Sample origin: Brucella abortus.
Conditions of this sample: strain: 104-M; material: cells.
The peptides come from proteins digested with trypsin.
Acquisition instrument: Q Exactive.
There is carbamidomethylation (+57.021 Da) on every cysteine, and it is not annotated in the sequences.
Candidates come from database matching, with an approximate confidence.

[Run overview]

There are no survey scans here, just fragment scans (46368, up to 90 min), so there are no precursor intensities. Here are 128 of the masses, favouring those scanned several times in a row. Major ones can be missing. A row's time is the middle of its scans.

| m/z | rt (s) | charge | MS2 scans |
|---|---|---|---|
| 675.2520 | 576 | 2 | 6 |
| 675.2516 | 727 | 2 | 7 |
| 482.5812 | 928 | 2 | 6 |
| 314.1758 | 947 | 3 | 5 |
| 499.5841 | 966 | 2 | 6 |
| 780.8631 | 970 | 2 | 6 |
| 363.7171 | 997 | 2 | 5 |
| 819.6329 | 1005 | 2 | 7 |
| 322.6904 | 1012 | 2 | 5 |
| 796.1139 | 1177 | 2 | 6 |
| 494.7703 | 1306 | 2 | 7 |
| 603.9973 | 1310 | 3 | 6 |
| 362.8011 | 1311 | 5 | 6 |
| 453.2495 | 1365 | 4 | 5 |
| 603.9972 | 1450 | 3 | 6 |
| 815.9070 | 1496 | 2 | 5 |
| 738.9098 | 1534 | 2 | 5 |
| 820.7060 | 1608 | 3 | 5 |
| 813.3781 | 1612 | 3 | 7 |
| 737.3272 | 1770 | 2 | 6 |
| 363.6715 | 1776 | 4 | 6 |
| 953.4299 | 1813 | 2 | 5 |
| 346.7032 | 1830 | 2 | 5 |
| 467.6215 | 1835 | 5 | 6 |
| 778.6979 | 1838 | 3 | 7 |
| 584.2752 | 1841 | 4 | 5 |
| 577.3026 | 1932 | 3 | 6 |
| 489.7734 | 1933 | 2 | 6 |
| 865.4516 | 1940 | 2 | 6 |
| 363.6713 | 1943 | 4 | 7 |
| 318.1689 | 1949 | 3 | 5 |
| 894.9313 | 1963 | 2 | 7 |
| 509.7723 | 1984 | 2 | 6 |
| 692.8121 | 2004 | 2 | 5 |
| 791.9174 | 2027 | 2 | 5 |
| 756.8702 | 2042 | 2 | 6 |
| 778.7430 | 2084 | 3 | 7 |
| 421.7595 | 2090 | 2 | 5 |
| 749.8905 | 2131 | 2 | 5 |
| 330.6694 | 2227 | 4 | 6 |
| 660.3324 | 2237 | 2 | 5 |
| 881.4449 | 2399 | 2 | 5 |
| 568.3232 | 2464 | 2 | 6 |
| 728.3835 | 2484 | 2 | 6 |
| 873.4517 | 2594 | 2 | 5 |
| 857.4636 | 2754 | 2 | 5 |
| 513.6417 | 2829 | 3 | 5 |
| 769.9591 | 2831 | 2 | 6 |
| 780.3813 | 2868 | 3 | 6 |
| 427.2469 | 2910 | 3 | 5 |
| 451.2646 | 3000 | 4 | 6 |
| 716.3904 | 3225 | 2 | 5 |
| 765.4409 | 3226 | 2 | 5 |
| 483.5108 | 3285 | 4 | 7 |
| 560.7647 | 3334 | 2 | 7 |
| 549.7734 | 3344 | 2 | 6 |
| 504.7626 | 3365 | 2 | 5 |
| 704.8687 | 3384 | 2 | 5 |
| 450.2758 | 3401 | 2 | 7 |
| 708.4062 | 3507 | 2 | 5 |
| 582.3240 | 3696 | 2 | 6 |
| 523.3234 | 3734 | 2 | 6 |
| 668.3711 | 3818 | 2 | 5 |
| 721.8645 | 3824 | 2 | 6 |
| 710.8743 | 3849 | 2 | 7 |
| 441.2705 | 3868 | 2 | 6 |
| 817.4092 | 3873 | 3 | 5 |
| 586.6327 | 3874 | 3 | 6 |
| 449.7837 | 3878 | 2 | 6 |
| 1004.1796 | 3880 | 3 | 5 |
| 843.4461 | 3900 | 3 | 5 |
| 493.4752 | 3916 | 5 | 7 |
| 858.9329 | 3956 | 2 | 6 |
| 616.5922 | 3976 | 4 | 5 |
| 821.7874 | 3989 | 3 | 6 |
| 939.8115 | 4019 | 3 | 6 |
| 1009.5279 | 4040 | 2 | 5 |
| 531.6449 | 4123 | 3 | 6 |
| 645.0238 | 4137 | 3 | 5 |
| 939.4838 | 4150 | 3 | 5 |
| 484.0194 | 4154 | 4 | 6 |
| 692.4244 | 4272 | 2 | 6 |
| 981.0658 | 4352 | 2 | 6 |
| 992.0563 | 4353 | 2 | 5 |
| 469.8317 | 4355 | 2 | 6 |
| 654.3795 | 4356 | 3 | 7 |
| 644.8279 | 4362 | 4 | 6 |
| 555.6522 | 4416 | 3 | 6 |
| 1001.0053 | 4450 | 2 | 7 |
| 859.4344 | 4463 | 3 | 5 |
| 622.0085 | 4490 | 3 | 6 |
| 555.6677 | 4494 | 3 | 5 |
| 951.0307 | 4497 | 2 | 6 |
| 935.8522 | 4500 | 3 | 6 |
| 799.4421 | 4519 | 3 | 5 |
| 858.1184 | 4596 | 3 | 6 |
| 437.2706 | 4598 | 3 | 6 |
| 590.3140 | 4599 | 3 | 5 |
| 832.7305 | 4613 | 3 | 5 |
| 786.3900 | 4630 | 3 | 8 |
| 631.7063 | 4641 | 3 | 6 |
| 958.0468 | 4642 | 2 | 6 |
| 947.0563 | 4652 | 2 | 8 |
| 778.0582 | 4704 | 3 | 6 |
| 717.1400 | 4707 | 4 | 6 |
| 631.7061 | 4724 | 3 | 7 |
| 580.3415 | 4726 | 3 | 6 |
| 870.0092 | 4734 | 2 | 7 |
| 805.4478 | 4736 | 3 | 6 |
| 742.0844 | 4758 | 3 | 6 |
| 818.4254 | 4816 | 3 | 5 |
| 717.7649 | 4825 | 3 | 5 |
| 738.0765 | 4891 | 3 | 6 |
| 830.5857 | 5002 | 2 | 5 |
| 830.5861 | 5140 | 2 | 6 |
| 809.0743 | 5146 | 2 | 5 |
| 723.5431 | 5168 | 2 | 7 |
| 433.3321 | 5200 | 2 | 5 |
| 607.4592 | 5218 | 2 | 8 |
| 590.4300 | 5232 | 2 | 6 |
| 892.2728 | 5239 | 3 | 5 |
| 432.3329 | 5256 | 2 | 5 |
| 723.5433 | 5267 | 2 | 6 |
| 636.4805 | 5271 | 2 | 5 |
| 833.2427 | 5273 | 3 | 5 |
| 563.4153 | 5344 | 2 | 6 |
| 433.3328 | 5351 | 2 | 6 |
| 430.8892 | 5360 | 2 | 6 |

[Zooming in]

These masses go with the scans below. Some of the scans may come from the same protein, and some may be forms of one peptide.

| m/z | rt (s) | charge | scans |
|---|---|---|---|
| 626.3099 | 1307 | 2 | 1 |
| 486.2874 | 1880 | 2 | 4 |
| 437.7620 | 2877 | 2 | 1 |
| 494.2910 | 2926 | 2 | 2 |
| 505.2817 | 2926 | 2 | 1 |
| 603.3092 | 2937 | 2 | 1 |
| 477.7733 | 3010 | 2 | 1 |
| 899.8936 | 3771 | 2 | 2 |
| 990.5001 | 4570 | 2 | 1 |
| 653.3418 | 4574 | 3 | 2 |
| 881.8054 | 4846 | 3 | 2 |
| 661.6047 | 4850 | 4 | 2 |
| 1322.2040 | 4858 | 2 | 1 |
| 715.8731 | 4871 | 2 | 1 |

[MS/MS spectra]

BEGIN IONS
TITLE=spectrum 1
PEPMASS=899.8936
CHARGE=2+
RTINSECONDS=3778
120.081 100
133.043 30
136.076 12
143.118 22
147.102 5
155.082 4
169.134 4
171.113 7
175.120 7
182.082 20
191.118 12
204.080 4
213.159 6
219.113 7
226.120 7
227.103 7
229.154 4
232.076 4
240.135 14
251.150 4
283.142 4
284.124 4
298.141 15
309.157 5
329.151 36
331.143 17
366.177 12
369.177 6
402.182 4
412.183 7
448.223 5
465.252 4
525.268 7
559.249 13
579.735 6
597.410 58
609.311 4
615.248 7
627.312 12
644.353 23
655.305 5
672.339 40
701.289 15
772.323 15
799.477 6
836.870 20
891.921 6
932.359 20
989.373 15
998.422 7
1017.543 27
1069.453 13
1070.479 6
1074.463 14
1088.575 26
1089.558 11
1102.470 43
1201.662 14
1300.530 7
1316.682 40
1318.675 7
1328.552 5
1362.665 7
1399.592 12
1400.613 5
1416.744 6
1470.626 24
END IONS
Proposed sequence: GLCAGDYDHLPEAAFY
Estimated confidence: 99%
From: ATP synthase subunit beta (atpD, Q57B88)
Labelled peaks: 120.081 = imm. F | 133.043 = imm. C(cam) | 136.076 = imm. Y | 143.118 = a2 | 171.113 = b2 | 182.082 = y1 | 298.141 = int. PEA | 329.151 = y2 | 331.143 = b3 | 366.177 = int. DHL | 369.177 = int. PEAA | 402.182 = b4 | 989.373 = b9 | 1074.463 = a10 | 1102.470 = b10 | 1328.552 = b12 | 1399.592 = b13 | 1470.626 = b14

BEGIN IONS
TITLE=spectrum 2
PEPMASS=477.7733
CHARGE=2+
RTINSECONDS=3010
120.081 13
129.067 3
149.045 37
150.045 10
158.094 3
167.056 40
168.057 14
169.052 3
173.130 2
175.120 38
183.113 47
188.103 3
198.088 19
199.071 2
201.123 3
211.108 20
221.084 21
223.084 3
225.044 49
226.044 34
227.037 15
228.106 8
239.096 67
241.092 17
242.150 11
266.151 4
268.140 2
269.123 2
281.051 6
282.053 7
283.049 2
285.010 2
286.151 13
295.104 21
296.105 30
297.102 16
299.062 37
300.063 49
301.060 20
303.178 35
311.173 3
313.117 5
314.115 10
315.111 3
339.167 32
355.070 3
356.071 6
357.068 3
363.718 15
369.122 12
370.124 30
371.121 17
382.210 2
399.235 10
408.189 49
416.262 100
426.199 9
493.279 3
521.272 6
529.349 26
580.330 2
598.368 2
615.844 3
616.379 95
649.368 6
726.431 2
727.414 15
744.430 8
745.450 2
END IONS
Proposed sequence: [-17.0265]-QVQSILQR
Estimated confidence: 99%
From: ATP synthase subunit beta (atpD, Q57B88)
Labelled peaks: 158.094 = y1-NH3 | 173.130 = int. SI-CO | 175.120 = y1 | 183.113 = a2 | 201.123 = int. SI | 211.108 = b2 | 242.150 = int. LQ | 286.151 = y2-NH3 | 303.178 = y2 | 311.173 = a3 | 339.167 = b3 | 363.718 = y6-H2O^2+ | 399.235 = y3-NH3 | 408.189 = b4-H2O | 416.262 = y3 | 426.199 = b4 | 521.272 = b5-H2O | 529.349 = y4 | 598.368 = y5-H2O | 616.379 = y5 | 726.431 = y6-H2O | 727.414 = y6-NH3

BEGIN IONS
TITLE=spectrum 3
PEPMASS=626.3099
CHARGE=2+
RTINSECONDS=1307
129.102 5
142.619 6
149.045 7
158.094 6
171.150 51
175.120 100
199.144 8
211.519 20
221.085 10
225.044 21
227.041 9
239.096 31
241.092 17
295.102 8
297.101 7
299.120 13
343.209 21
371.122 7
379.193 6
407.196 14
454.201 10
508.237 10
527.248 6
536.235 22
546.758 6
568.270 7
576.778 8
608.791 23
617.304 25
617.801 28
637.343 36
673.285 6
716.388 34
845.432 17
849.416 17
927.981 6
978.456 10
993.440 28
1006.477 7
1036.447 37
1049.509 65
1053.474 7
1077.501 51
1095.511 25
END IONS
Proposed sequence: VVGEEHYAVAR and a sodium ion in place of a proton (+21.982 Da), position not fixed by the fragments
Estimated confidence: 90%
From: ATP synthase subunit beta (atpD, Q57B88)
Labelled peaks: 158.094 = y1-NH3 | 171.150 = a2 | 175.120 = y1 | 199.144 = b2 | 407.196 = b4 | 454.201 = b8^2+ | 508.237 = a5 | 527.248 = y9^2+ | 536.235 = b5 | 568.270 = y10-NH3^2+ | 576.778 = y10^2+ | 617.304 = precursor-H2O^2+ | 617.801 = precursor-NH3^2+ | 673.285 = b6 | 716.388 = y6 | 845.432 = y7 | 978.456 = y8-H2O | 1006.477 = b9 | 1036.447 = y9-NH3 | 1049.509 = a10 | 1053.474 = y9 | 1077.501 = b10

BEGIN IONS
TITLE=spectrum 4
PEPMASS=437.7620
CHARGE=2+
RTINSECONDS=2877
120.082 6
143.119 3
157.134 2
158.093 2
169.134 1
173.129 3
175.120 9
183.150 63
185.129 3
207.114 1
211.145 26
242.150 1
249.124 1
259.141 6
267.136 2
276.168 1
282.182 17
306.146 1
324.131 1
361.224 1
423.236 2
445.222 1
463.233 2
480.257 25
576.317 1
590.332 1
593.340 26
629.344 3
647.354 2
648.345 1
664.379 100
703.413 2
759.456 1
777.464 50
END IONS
Proposed sequence: PLALGFTR
Estimated confidence: 90%
Labelled peaks: 120.082 = imm. F | 157.134 = int. LA-CO | 158.093 = y1-NH3 | 175.120 = y1 | 183.150 = a2 | 185.129 = int. LA | 211.145 = b2 | 242.150 = int. ALG | 249.124 = int. FT | 259.141 = y2-NH3 | 276.168 = y2 | 282.182 = b3 | 306.146 = int. GFT | 423.236 = y3 | 463.233 = y4-NH3 | 480.257 = y4 | 576.317 = y5-NH3 | 593.340 = y5 | 647.354 = y6-NH3 | 664.379 = y6 | 759.456 = y7-H2O | 777.464 = y7

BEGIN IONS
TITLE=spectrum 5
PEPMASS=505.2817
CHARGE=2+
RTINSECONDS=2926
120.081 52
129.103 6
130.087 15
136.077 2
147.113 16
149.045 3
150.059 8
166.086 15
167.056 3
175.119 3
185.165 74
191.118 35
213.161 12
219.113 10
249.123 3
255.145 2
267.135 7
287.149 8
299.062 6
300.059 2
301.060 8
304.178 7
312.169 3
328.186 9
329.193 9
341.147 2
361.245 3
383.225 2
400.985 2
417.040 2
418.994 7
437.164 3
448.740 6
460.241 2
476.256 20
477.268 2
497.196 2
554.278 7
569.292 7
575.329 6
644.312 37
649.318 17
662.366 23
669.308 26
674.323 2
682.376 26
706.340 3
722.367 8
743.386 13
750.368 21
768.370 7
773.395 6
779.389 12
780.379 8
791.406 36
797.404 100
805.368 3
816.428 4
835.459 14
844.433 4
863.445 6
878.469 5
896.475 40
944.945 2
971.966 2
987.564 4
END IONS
Proposed sequence: LVDLADTIK and a sodium ion in place of a proton (+21.982 Da), position not fixed by the fragments
Estimated confidence: 90%
From: ATP synthase subunit beta (atpD, Q57B88)
Labelled peaks: 129.103 = y1-H2O | 130.087 = y1-NH3 | 147.113 = y1 | 185.165 = a2 | 213.161 = b2 | 328.186 = b3 | 361.245 = y3 | 437.164 = int. DLAD[+21.9819] | 448.740 = y8^2+ | 569.292 = y5 | 649.318 = b6 | 682.376 = y6 | 722.367 = a7 | 750.368 = b7 | 779.389 = y7-H2O | 780.379 = y7-NH3 | 797.404 = y7 | 835.459 = a8 | 863.445 = b8 | 878.469 = y8-H2O | 896.475 = y8

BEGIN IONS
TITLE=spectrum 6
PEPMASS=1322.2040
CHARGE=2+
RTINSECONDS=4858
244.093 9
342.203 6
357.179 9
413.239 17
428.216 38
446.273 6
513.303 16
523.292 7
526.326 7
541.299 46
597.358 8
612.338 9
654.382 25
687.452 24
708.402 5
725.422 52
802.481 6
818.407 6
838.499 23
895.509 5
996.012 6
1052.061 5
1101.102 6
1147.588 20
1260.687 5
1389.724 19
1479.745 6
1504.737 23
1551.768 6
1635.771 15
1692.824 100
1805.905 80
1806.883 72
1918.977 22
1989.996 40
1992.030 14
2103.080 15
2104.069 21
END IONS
Proposed sequence: ALQDIIAILGMDELSEEDKLTVAR
Estimated confidence: 99%
From: ATP synthase subunit beta (atpD, Q57B88)
Labelled peaks: 244.093 = int. QD | 342.203 = int. DII | 357.179 = int. LQD | 413.239 = int. DIIA | 428.216 = b4 | 446.273 = y4 | 513.303 = a5 | 523.292 = b5-H2O | 541.299 = b5 | 654.382 = b6 | 687.452 = y6 | 708.402 = b7-NH3 | 725.422 = b7 | 802.481 = y7 | 818.407 = y14^2+ | 838.499 = b8 | 1052.061 = y19^2+ | 1147.588 = y10 | 1260.687 = y11 | 1389.724 = y12 | 1504.737 = y13 | 1635.771 = y14 | 1692.824 = y15 | 1805.905 = y16 | 1918.977 = y17 | 1989.996 = y18 | 2103.080 = y19 | 2104.069 = y19 isotope

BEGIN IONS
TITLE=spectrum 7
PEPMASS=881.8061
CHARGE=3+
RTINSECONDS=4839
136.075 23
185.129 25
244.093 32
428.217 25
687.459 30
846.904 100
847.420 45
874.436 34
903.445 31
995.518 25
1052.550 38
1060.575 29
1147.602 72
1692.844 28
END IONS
The same neutral mass as scan 6, at another charge and at about the same time. The peaks in common include that scan's b4, y6, y10 and y15.
Proposed sequence: ALQDIIAILGMDELSEEDKLTVAR
Estimated confidence: 90%
From: ATP synthase subunit beta (atpD, Q57B88)
Labelled peaks: 185.129 = b2 | 244.093 = int. QD | 428.217 = b4 | 687.459 = y6 | 846.904 = y15^2+ | 903.445 = y16^2+ | 995.518 = y18^2+ | 1060.575 = y9 | 1147.602 = y10 | 1692.844 = y15

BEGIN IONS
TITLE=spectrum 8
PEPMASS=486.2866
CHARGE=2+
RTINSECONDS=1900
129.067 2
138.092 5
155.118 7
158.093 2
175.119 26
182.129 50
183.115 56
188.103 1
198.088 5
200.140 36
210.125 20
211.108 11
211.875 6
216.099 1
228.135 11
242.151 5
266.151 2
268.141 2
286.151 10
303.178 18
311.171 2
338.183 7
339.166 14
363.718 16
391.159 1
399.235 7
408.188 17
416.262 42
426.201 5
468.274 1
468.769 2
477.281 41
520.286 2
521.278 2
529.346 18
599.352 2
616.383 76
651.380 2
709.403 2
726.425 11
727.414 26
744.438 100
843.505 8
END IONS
Relative to scan 2, this peptide measures about 17.03 Da heavier. Recurring here: that scan's y1, y2, y3, y4 and y5. Moved by the same mass: that scan's b2 to 228.135.
Proposed sequence: QVQSILQR
Estimated confidence: 99%
From: ATP synthase subunit beta (atpD, Q57B88)
Labelled peaks: 158.093 = y1-NH3 | 175.119 = y1 | 188.103 = int. QS-CO | 198.088 = int. QS-H2O | 200.140 = a2 | 210.125 = b2-H2O | 211.108 = b2-NH3 | 216.099 = int. QS | 228.135 = b2 | 242.151 = int. LQ | 286.151 = y2-NH3 | 303.178 = y2 | 338.183 = b3-H2O | 339.166 = b3-NH3 | 363.718 = y6-H2O^2+ | 399.235 = y3-NH3 | 416.262 = y3 | 426.201 = b4-NH3 | 477.281 = precursor-H2O^2+ | 529.346 = y4 | 599.352 = y5-NH3 | 616.383 = y5 | 651.380 = b6-H2O | 726.425 = y6-H2O | 727.414 = y6-NH3 | 744.438 = y6 | 843.505 = y7

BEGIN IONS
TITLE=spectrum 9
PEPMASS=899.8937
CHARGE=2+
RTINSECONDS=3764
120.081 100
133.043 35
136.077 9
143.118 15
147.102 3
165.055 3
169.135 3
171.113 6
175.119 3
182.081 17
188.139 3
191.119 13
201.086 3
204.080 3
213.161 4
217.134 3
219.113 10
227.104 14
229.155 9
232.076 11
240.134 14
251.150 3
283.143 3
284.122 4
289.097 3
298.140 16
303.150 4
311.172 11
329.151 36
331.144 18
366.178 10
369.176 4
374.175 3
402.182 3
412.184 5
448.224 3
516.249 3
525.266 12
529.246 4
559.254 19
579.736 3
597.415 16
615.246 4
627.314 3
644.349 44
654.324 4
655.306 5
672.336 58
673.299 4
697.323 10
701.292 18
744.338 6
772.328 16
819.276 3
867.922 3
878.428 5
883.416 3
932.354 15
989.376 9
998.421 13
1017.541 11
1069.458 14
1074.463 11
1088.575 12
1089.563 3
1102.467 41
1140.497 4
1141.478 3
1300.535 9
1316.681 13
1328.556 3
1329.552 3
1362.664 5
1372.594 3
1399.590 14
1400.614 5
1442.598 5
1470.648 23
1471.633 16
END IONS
The same precursor as scan 1 and at about the same time. Shared peaks include scan 1's b4, b9, b10, b12, b13, b14, y1 and y2.
Proposed sequence: GLCAGDYDHLPEAAFY
Estimated confidence: 99%
From: ATP synthase subunit beta (atpD, Q57B88)
Labelled peaks: 120.081 = imm. F | 133.043 = imm. C(cam) | 136.077 = imm. Y | 143.118 = a2 | 171.113 = b2 | 182.081 = y1 | 289.097 = int. CAG | 298.140 = int. PEA | 303.150 = a3 | 329.151 = y2 | 331.144 = b3 | 366.178 = int. DHL | 369.176 = int. PEAA | 402.182 = b4 | 516.249 = int. PEAAF | 697.323 = y6 | 989.376 = b9 | 1102.467 = b10 | 1328.556 = b12 | 1329.552 = b12 isotope | 1399.590 = b13 | 1470.648 = b14

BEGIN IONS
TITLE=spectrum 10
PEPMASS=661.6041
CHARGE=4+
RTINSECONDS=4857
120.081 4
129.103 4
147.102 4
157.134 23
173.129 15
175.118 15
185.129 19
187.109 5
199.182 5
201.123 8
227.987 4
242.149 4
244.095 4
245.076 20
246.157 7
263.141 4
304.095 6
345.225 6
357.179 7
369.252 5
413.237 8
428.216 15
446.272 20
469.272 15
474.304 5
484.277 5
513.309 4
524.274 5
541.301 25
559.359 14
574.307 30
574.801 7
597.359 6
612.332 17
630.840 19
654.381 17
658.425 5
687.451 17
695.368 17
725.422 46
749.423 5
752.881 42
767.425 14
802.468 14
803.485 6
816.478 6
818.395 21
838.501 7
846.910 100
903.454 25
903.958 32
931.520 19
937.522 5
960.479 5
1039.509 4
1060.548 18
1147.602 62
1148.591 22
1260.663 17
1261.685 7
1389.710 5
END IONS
Same neutral mass as scan 6, at another charge and at about the same time. Shared peaks include scan 6's b8, y4, y6, y7, y10, y11, y12 and y14^2+.
Proposed sequence: ALQDIIAILGMDELSEEDKLTVAR
Estimated confidence: 99%
From: ATP synthase subunit beta (atpD, Q57B88)
Labelled peaks: 157.134 = a2 | 173.129 = int. LS-CO | 175.118 = y1 | 185.129 = b2 | 201.123 = int. LS | 242.149 = int. LQ | 244.095 = int. QD | 245.076 = int. DE | 246.157 = y2 | 304.095 = int. GMD | 345.225 = y3 | 357.179 = int. LQD | 413.237 = int. DIIA | 428.216 = b4 | 446.272 = y4 | 524.274 = b5-NH3 | 541.301 = b5 | 559.359 = y5 | 574.307 = y10^2+ | 630.840 = y11^2+ | 654.381 = b6 | 687.451 = y6 | 695.368 = y12^2+ | 725.422 = b7 | 752.881 = y13^2+ | 802.468 = y7 | 818.395 = y14^2+ | 838.501 = b8 | 846.910 = y15^2+ | 903.454 = y16^2+ | 903.958 = y16^2+ isotope | 931.520 = y8 | 1060.548 = y9 | 1147.602 = y10 | 1260.663 = y11 | 1389.710 = y12

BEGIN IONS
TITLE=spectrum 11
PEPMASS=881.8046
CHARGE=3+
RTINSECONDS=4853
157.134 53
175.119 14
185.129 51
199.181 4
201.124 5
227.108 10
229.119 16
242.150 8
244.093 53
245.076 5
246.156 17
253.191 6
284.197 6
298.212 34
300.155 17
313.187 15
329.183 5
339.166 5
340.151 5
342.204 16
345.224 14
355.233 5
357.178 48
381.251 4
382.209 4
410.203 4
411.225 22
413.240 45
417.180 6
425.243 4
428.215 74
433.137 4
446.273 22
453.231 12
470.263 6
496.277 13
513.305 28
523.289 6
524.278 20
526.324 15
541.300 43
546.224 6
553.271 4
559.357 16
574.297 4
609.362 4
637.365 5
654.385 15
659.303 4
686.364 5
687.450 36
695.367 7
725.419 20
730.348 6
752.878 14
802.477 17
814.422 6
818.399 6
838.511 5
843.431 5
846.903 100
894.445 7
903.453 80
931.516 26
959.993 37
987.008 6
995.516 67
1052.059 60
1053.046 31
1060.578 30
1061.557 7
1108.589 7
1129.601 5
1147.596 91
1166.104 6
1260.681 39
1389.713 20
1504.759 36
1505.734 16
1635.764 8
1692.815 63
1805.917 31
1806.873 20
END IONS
The same neutral mass as scan 6, in a different charge state and at about the same time. The peaks in common include that scan's y10, y11, y12, y13, y14^2+, y15, y16 and y19^2+.
Proposed sequence: ALQDIIAILGMDELSEEDKLTVAR
Estimated confidence: 99%
From: ATP synthase subunit beta (atpD, Q57B88)
Labelled peaks: 157.134 = a2 | 175.119 = y1 | 185.129 = b2 | 201.124 = int. LS | 229.119 = int. DI | 242.150 = int. LQ | 244.093 = int. QD | 245.076 = int. DE | 246.156 = y2 | 284.197 = int. ILG | 298.212 = int. IIA | 313.187 = b3 | 342.204 = int. DII | 345.224 = y3 | 355.233 = int. AILG | 357.178 = int. LQD | 410.203 = b4-H2O | 413.240 = int. DIIA | 417.180 = int. LGMD | 428.215 = b4 | 433.137 = int. GMDE | 446.273 = y4 | 470.263 = int. LQDI | 513.305 = a5 | 523.289 = b5-H2O | 524.278 = b5-NH3 | 541.300 = b5 | 559.357 = y5 | 574.297 = y10^2+ | 637.365 = b6-NH3 | 654.385 = b6 | 686.364 = y12-H2O^2+ | 687.450 = y6 | 695.367 = y12^2+ | 725.419 = b7 | 752.878 = y13^2+ | 802.477 = y7 | 818.399 = y14^2+ | 838.511 = b8 | 846.903 = y15^2+ | 894.445 = y16-H2O^2+ | 903.453 = y16^2+ | 931.516 = y8 | 959.993 = y17^2+ | 987.008 = y18-NH3^2+ | 995.516 = y18^2+ | 1052.059 = y19^2+ | 1060.578 = y9 | 1108.589 = y20^2+ | 1129.601 = y10-H2O | 1147.596 = y10 | 1166.104 = y21^2+ | 1260.681 = y11 | 1389.713 = y12 | 1504.759 = y13 | 1692.815 = y15 | 1805.917 = y16

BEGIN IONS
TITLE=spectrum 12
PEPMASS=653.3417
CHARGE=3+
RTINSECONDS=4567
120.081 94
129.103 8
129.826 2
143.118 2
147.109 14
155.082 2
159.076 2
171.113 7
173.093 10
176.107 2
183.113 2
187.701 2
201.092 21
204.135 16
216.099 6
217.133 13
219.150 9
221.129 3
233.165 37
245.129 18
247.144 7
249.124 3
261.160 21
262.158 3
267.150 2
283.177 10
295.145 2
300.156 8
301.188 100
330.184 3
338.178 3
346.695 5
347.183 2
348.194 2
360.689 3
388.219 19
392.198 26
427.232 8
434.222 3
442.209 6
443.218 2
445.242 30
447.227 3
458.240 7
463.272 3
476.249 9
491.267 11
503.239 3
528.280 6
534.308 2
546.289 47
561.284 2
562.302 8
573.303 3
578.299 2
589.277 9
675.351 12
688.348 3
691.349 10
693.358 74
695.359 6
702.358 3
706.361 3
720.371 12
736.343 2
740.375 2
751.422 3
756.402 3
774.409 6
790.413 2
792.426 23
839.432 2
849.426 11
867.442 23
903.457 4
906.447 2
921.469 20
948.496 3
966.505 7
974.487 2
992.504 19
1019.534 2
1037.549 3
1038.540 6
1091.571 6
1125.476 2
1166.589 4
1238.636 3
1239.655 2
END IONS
Proposed sequence: FLSQPFFVAEVFTGSPGK
Estimated confidence: 99%
From: ATP synthase subunit beta (atpD, Q57B88)
Labelled peaks: 120.081 = imm. F | 129.103 = y1-H2O | 143.118 = int. VA-CO | 155.082 = int. PG | 159.076 = int. TG | 171.113 = int. VA | 204.135 = y2 | 216.099 = int. SQ | 217.133 = int. PF-CO | 219.150 = int. FV-CO | 221.129 = int. FT-CO | 233.165 = a2 | 245.129 = int. PF | 247.144 = int. FV | 249.124 = int. FT | 261.160 = b2 | 267.150 = int. FF-CO | 283.177 = y3-H2O | 295.145 = int. FF | 300.156 = int. VAE | 301.188 = y3 | 330.184 = b3-H2O | 338.178 = y7-H2O^2+ | 347.183 = y7^2+ | 348.194 = b3 | 388.219 = y4 | 392.198 = int. PFF | 427.232 = y5-H2O | 445.242 = y5 | 447.227 = int. FVAE | 458.240 = b4-H2O | 476.249 = b4 | 491.267 = int. PFFV | 528.280 = y6-H2O | 546.289 = y6 | 562.302 = int. PFFVA | 573.303 = b5 | 675.351 = y7-H2O | 691.349 = int. PFFVAE | 693.358 = y7 | 702.358 = b6-H2O | 720.371 = b6 | 774.409 = y8-H2O | 792.426 = y8 | 849.426 = y16^2+ | 867.442 = b7 | 903.457 = y9-H2O | 921.469 = y9 | 948.496 = b8-H2O | 966.505 = b8 | 974.487 = y10-H2O | 992.504 = y10 | 1019.534 = b9-H2O | 1037.549 = b9 | 1091.571 = y11 | 1166.589 = b10 | 1238.636 = y12

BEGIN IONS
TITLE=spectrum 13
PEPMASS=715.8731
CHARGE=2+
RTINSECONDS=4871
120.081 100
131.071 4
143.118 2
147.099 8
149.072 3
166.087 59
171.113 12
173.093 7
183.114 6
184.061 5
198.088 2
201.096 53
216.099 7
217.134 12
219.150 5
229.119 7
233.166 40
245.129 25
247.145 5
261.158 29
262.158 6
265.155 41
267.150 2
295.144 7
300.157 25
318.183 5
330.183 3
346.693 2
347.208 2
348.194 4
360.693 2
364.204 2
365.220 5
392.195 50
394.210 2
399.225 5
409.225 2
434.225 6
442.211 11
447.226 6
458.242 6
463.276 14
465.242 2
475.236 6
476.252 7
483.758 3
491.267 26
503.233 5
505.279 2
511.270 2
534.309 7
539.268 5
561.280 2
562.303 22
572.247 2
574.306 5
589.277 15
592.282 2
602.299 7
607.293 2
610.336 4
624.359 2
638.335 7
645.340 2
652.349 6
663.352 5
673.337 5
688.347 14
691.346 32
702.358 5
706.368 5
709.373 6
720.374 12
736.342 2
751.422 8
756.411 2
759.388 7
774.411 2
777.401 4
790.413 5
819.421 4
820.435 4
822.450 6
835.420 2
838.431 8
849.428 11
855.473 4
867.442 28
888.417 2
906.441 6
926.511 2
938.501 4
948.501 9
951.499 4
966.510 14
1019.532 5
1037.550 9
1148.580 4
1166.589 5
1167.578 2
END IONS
Compared with scan 12, this peptide measures about 527.27 Da lighter. Recurring here: scan 12's b2, b3, b4, b6, b7, b8, b9 and b10. Moved by the same mass: scan 12's y7 to 166.087 (y1 here), y8 to 265.155 (y2 here).
Proposed sequence: FLSQPFFVAEVF
Estimated confidence: 99%
From: ATP synthase subunit beta (atpD, Q57B88)
Labelled peaks: 120.081 = imm. F | 143.118 = int. VA-CO | 166.087 = y1 | 171.113 = int. VA | 198.088 = int. SQ-H2O | 216.099 = int. SQ | 217.134 = int. PF-CO | 229.119 = int. EV | 233.166 = a2 | 245.129 = int. PF | 247.145 = y2-H2O | 261.158 = b2 | 265.155 = y2 | 267.150 = int. FF-CO | 295.144 = int. FF | 300.157 = int. VAE | 318.183 = int. FVA | 330.183 = b3-H2O | 348.194 = b3 | 392.195 = int. PFF | 399.225 = int. VAEV | 447.226 = y4-H2O | 458.242 = b4-H2O | 476.252 = b4 | 491.267 = int. PFFV | 562.303 = int. PFFVA | 691.346 = int. PFFVAE | 702.358 = b6-H2O | 720.374 = b6 | 849.428 = b7-H2O | 867.442 = b7 | 948.501 = b8-H2O | 966.510 = b8 | 1019.532 = b9-H2O | 1037.550 = b9 | 1148.580 = b10-H2O | 1166.589 = b10

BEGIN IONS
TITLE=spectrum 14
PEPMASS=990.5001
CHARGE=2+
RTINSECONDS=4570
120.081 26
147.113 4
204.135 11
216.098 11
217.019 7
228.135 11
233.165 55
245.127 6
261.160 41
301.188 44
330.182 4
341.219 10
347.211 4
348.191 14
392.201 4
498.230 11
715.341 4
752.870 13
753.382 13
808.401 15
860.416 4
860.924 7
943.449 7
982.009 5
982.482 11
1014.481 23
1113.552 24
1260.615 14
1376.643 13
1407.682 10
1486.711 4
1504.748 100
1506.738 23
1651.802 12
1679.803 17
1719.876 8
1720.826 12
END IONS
Relative to scan 12, the neutral mass is about 21.98 Da heavier. Recurring here: that scan's b2, b3, y2 and y3. Shifted by that mass, divided by the ion's charge: that scan's y9 to 943.449, y10 to 1014.481, y11 to 1113.552, y12 to 1260.615, y16^2+ to 860.416.
Proposed sequence: FLSQPFFVAEVFTGSPGK, carrying a sodium ion in place of a proton (+21.982 Da) at an undetermined site
Estimated confidence: 90%
From: ATP synthase subunit beta (atpD, Q57B88)
Labelled peaks: 120.081 = imm. F | 147.113 = y1 | 204.135 = y2 | 216.098 = int. SQ | 233.165 = a2 | 245.127 = int. PF | 261.160 = b2 | 301.188 = y3 | 330.182 = b3-H2O | 348.191 = b3 | 752.870 = y14^2+ | 808.401 = y15-NH3^2+ | 860.416 = y16^2+ | 860.924 = y16^2+ isotope | 943.449 = y9 | 1014.481 = y10 | 1113.552 = y11 | 1260.615 = y12 | 1407.682 = y13 | 1486.711 = y14-H2O | 1504.748 = y14 | 1651.802 = a15 | 1679.803 = b15

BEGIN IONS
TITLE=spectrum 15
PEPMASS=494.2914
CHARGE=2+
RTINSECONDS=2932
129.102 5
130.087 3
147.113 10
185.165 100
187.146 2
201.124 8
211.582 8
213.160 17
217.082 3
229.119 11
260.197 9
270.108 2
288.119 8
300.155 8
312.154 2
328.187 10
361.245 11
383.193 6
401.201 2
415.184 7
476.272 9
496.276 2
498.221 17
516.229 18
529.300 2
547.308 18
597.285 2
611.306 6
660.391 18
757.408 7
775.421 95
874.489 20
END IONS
Relative to scan 5, this peptide measures about 21.98 Da lighter. The peaks in common include that scan's b2, b3, y1 and y3. Moved by the same mass: that scan's y5 to 547.308, y6 to 660.391, y7 to 775.421, y8 to 874.489.
Proposed sequence: LVDLADTIK
Estimated confidence: 99%
From: ATP synthase subunit beta (atpD, Q57B88)
Labelled peaks: 129.102 = y1-H2O | 130.087 = y1-NH3 | 147.113 = y1 | 185.165 = a2 | 201.124 = int. DL-CO | 213.160 = b2 | 217.082 = int. DT | 229.119 = int. DL | 260.197 = y2 | 270.108 = int. ADT-H2O | 288.119 = int. ADT | 300.155 = int. DLA | 328.187 = b3 | 361.245 = y3 | 401.201 = int. LADT | 415.184 = int. DLAD | 476.272 = y4 | 529.300 = y5-H2O | 547.308 = y5 | 660.391 = y6 | 757.408 = y7-H2O | 775.421 = y7 | 874.489 = y8

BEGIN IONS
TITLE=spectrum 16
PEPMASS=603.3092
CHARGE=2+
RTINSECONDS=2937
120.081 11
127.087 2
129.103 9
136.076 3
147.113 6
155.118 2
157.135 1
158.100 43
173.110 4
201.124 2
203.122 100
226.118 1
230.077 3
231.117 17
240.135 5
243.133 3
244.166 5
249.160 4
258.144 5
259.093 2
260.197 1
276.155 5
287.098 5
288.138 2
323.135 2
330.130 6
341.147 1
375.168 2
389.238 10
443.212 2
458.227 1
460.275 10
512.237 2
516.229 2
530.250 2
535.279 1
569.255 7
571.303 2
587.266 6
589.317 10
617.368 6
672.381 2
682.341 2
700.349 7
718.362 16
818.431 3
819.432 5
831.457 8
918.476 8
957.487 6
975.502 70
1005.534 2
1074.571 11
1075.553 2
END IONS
Proposed sequence: MVGSIEEALEK
Estimated confidence: 99%
From: ATP synthase subunit beta (atpD, Q57B88)
Labelled peaks: 129.103 = y1-H2O | 147.113 = y1 | 201.124 = int. SI | 203.122 = a2 | 231.117 = b2 | 243.133 = int. IE | 258.144 = y2-H2O | 259.093 = int. EE | 276.155 = y2 | 288.138 = b3 | 330.130 = int. EEA | 375.168 = b4 | 389.238 = y3 | 443.212 = int. IEEA | 460.275 = y4 | 571.303 = y5-H2O | 589.317 = y5 | 700.349 = y6-H2O | 718.362 = y6 | 831.457 = y7 | 918.476 = y8 | 957.487 = y9-H2O | 975.502 = y9 | 1074.571 = y10

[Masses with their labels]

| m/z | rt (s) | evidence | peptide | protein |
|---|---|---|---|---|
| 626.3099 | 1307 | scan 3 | VVGEEHYAVAR with a sodium ion in place of a proton (+21.982 Da) (unlocalised) | atpD |
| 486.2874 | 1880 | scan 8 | QVQSILQR | atpD |
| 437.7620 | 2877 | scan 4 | PLALGFTR | - |
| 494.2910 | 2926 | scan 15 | LVDLADTIK | atpD |
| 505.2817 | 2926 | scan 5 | LVDLADTIK and a sodium ion in place of a proton (+21.982 Da), position not fixed by the fragments | atpD |
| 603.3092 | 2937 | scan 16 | MVGSIEEALEK | atpD |
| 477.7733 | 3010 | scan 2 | [-17.0265]-QVQSILQR | atpD |
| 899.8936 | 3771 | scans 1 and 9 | GLCAGDYDHLPEAAFY | atpD |
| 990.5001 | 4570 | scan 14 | FLSQPFFVAEVFTGSPGK, carrying a sodium ion in place of a proton (+21.982 Da) at an undetermined site | atpD |
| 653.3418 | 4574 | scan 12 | FLSQPFFVAEVFTGSPGK | atpD |
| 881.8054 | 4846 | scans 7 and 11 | ALQDIIAILGMDELSEEDKLTVAR | atpD |
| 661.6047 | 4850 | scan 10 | ALQDIIAILGMDELSEEDKLTVAR | atpD |
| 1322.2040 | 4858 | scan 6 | ALQDIIAILGMDELSEEDKLTVAR | atpD |
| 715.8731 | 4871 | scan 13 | FLSQPFFVAEVF | atpD |

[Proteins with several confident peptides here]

- Scans 1, 2, 3, 5, 6, 7, 8, 9, 10, 11, 12, 13, 14, 15 and 16: 8 peptides of ATP synthase subunit beta (atpD, Q57B88). These scans cover residues 405-423, 426-449, 456-482 and 486-512 of its 521 residues.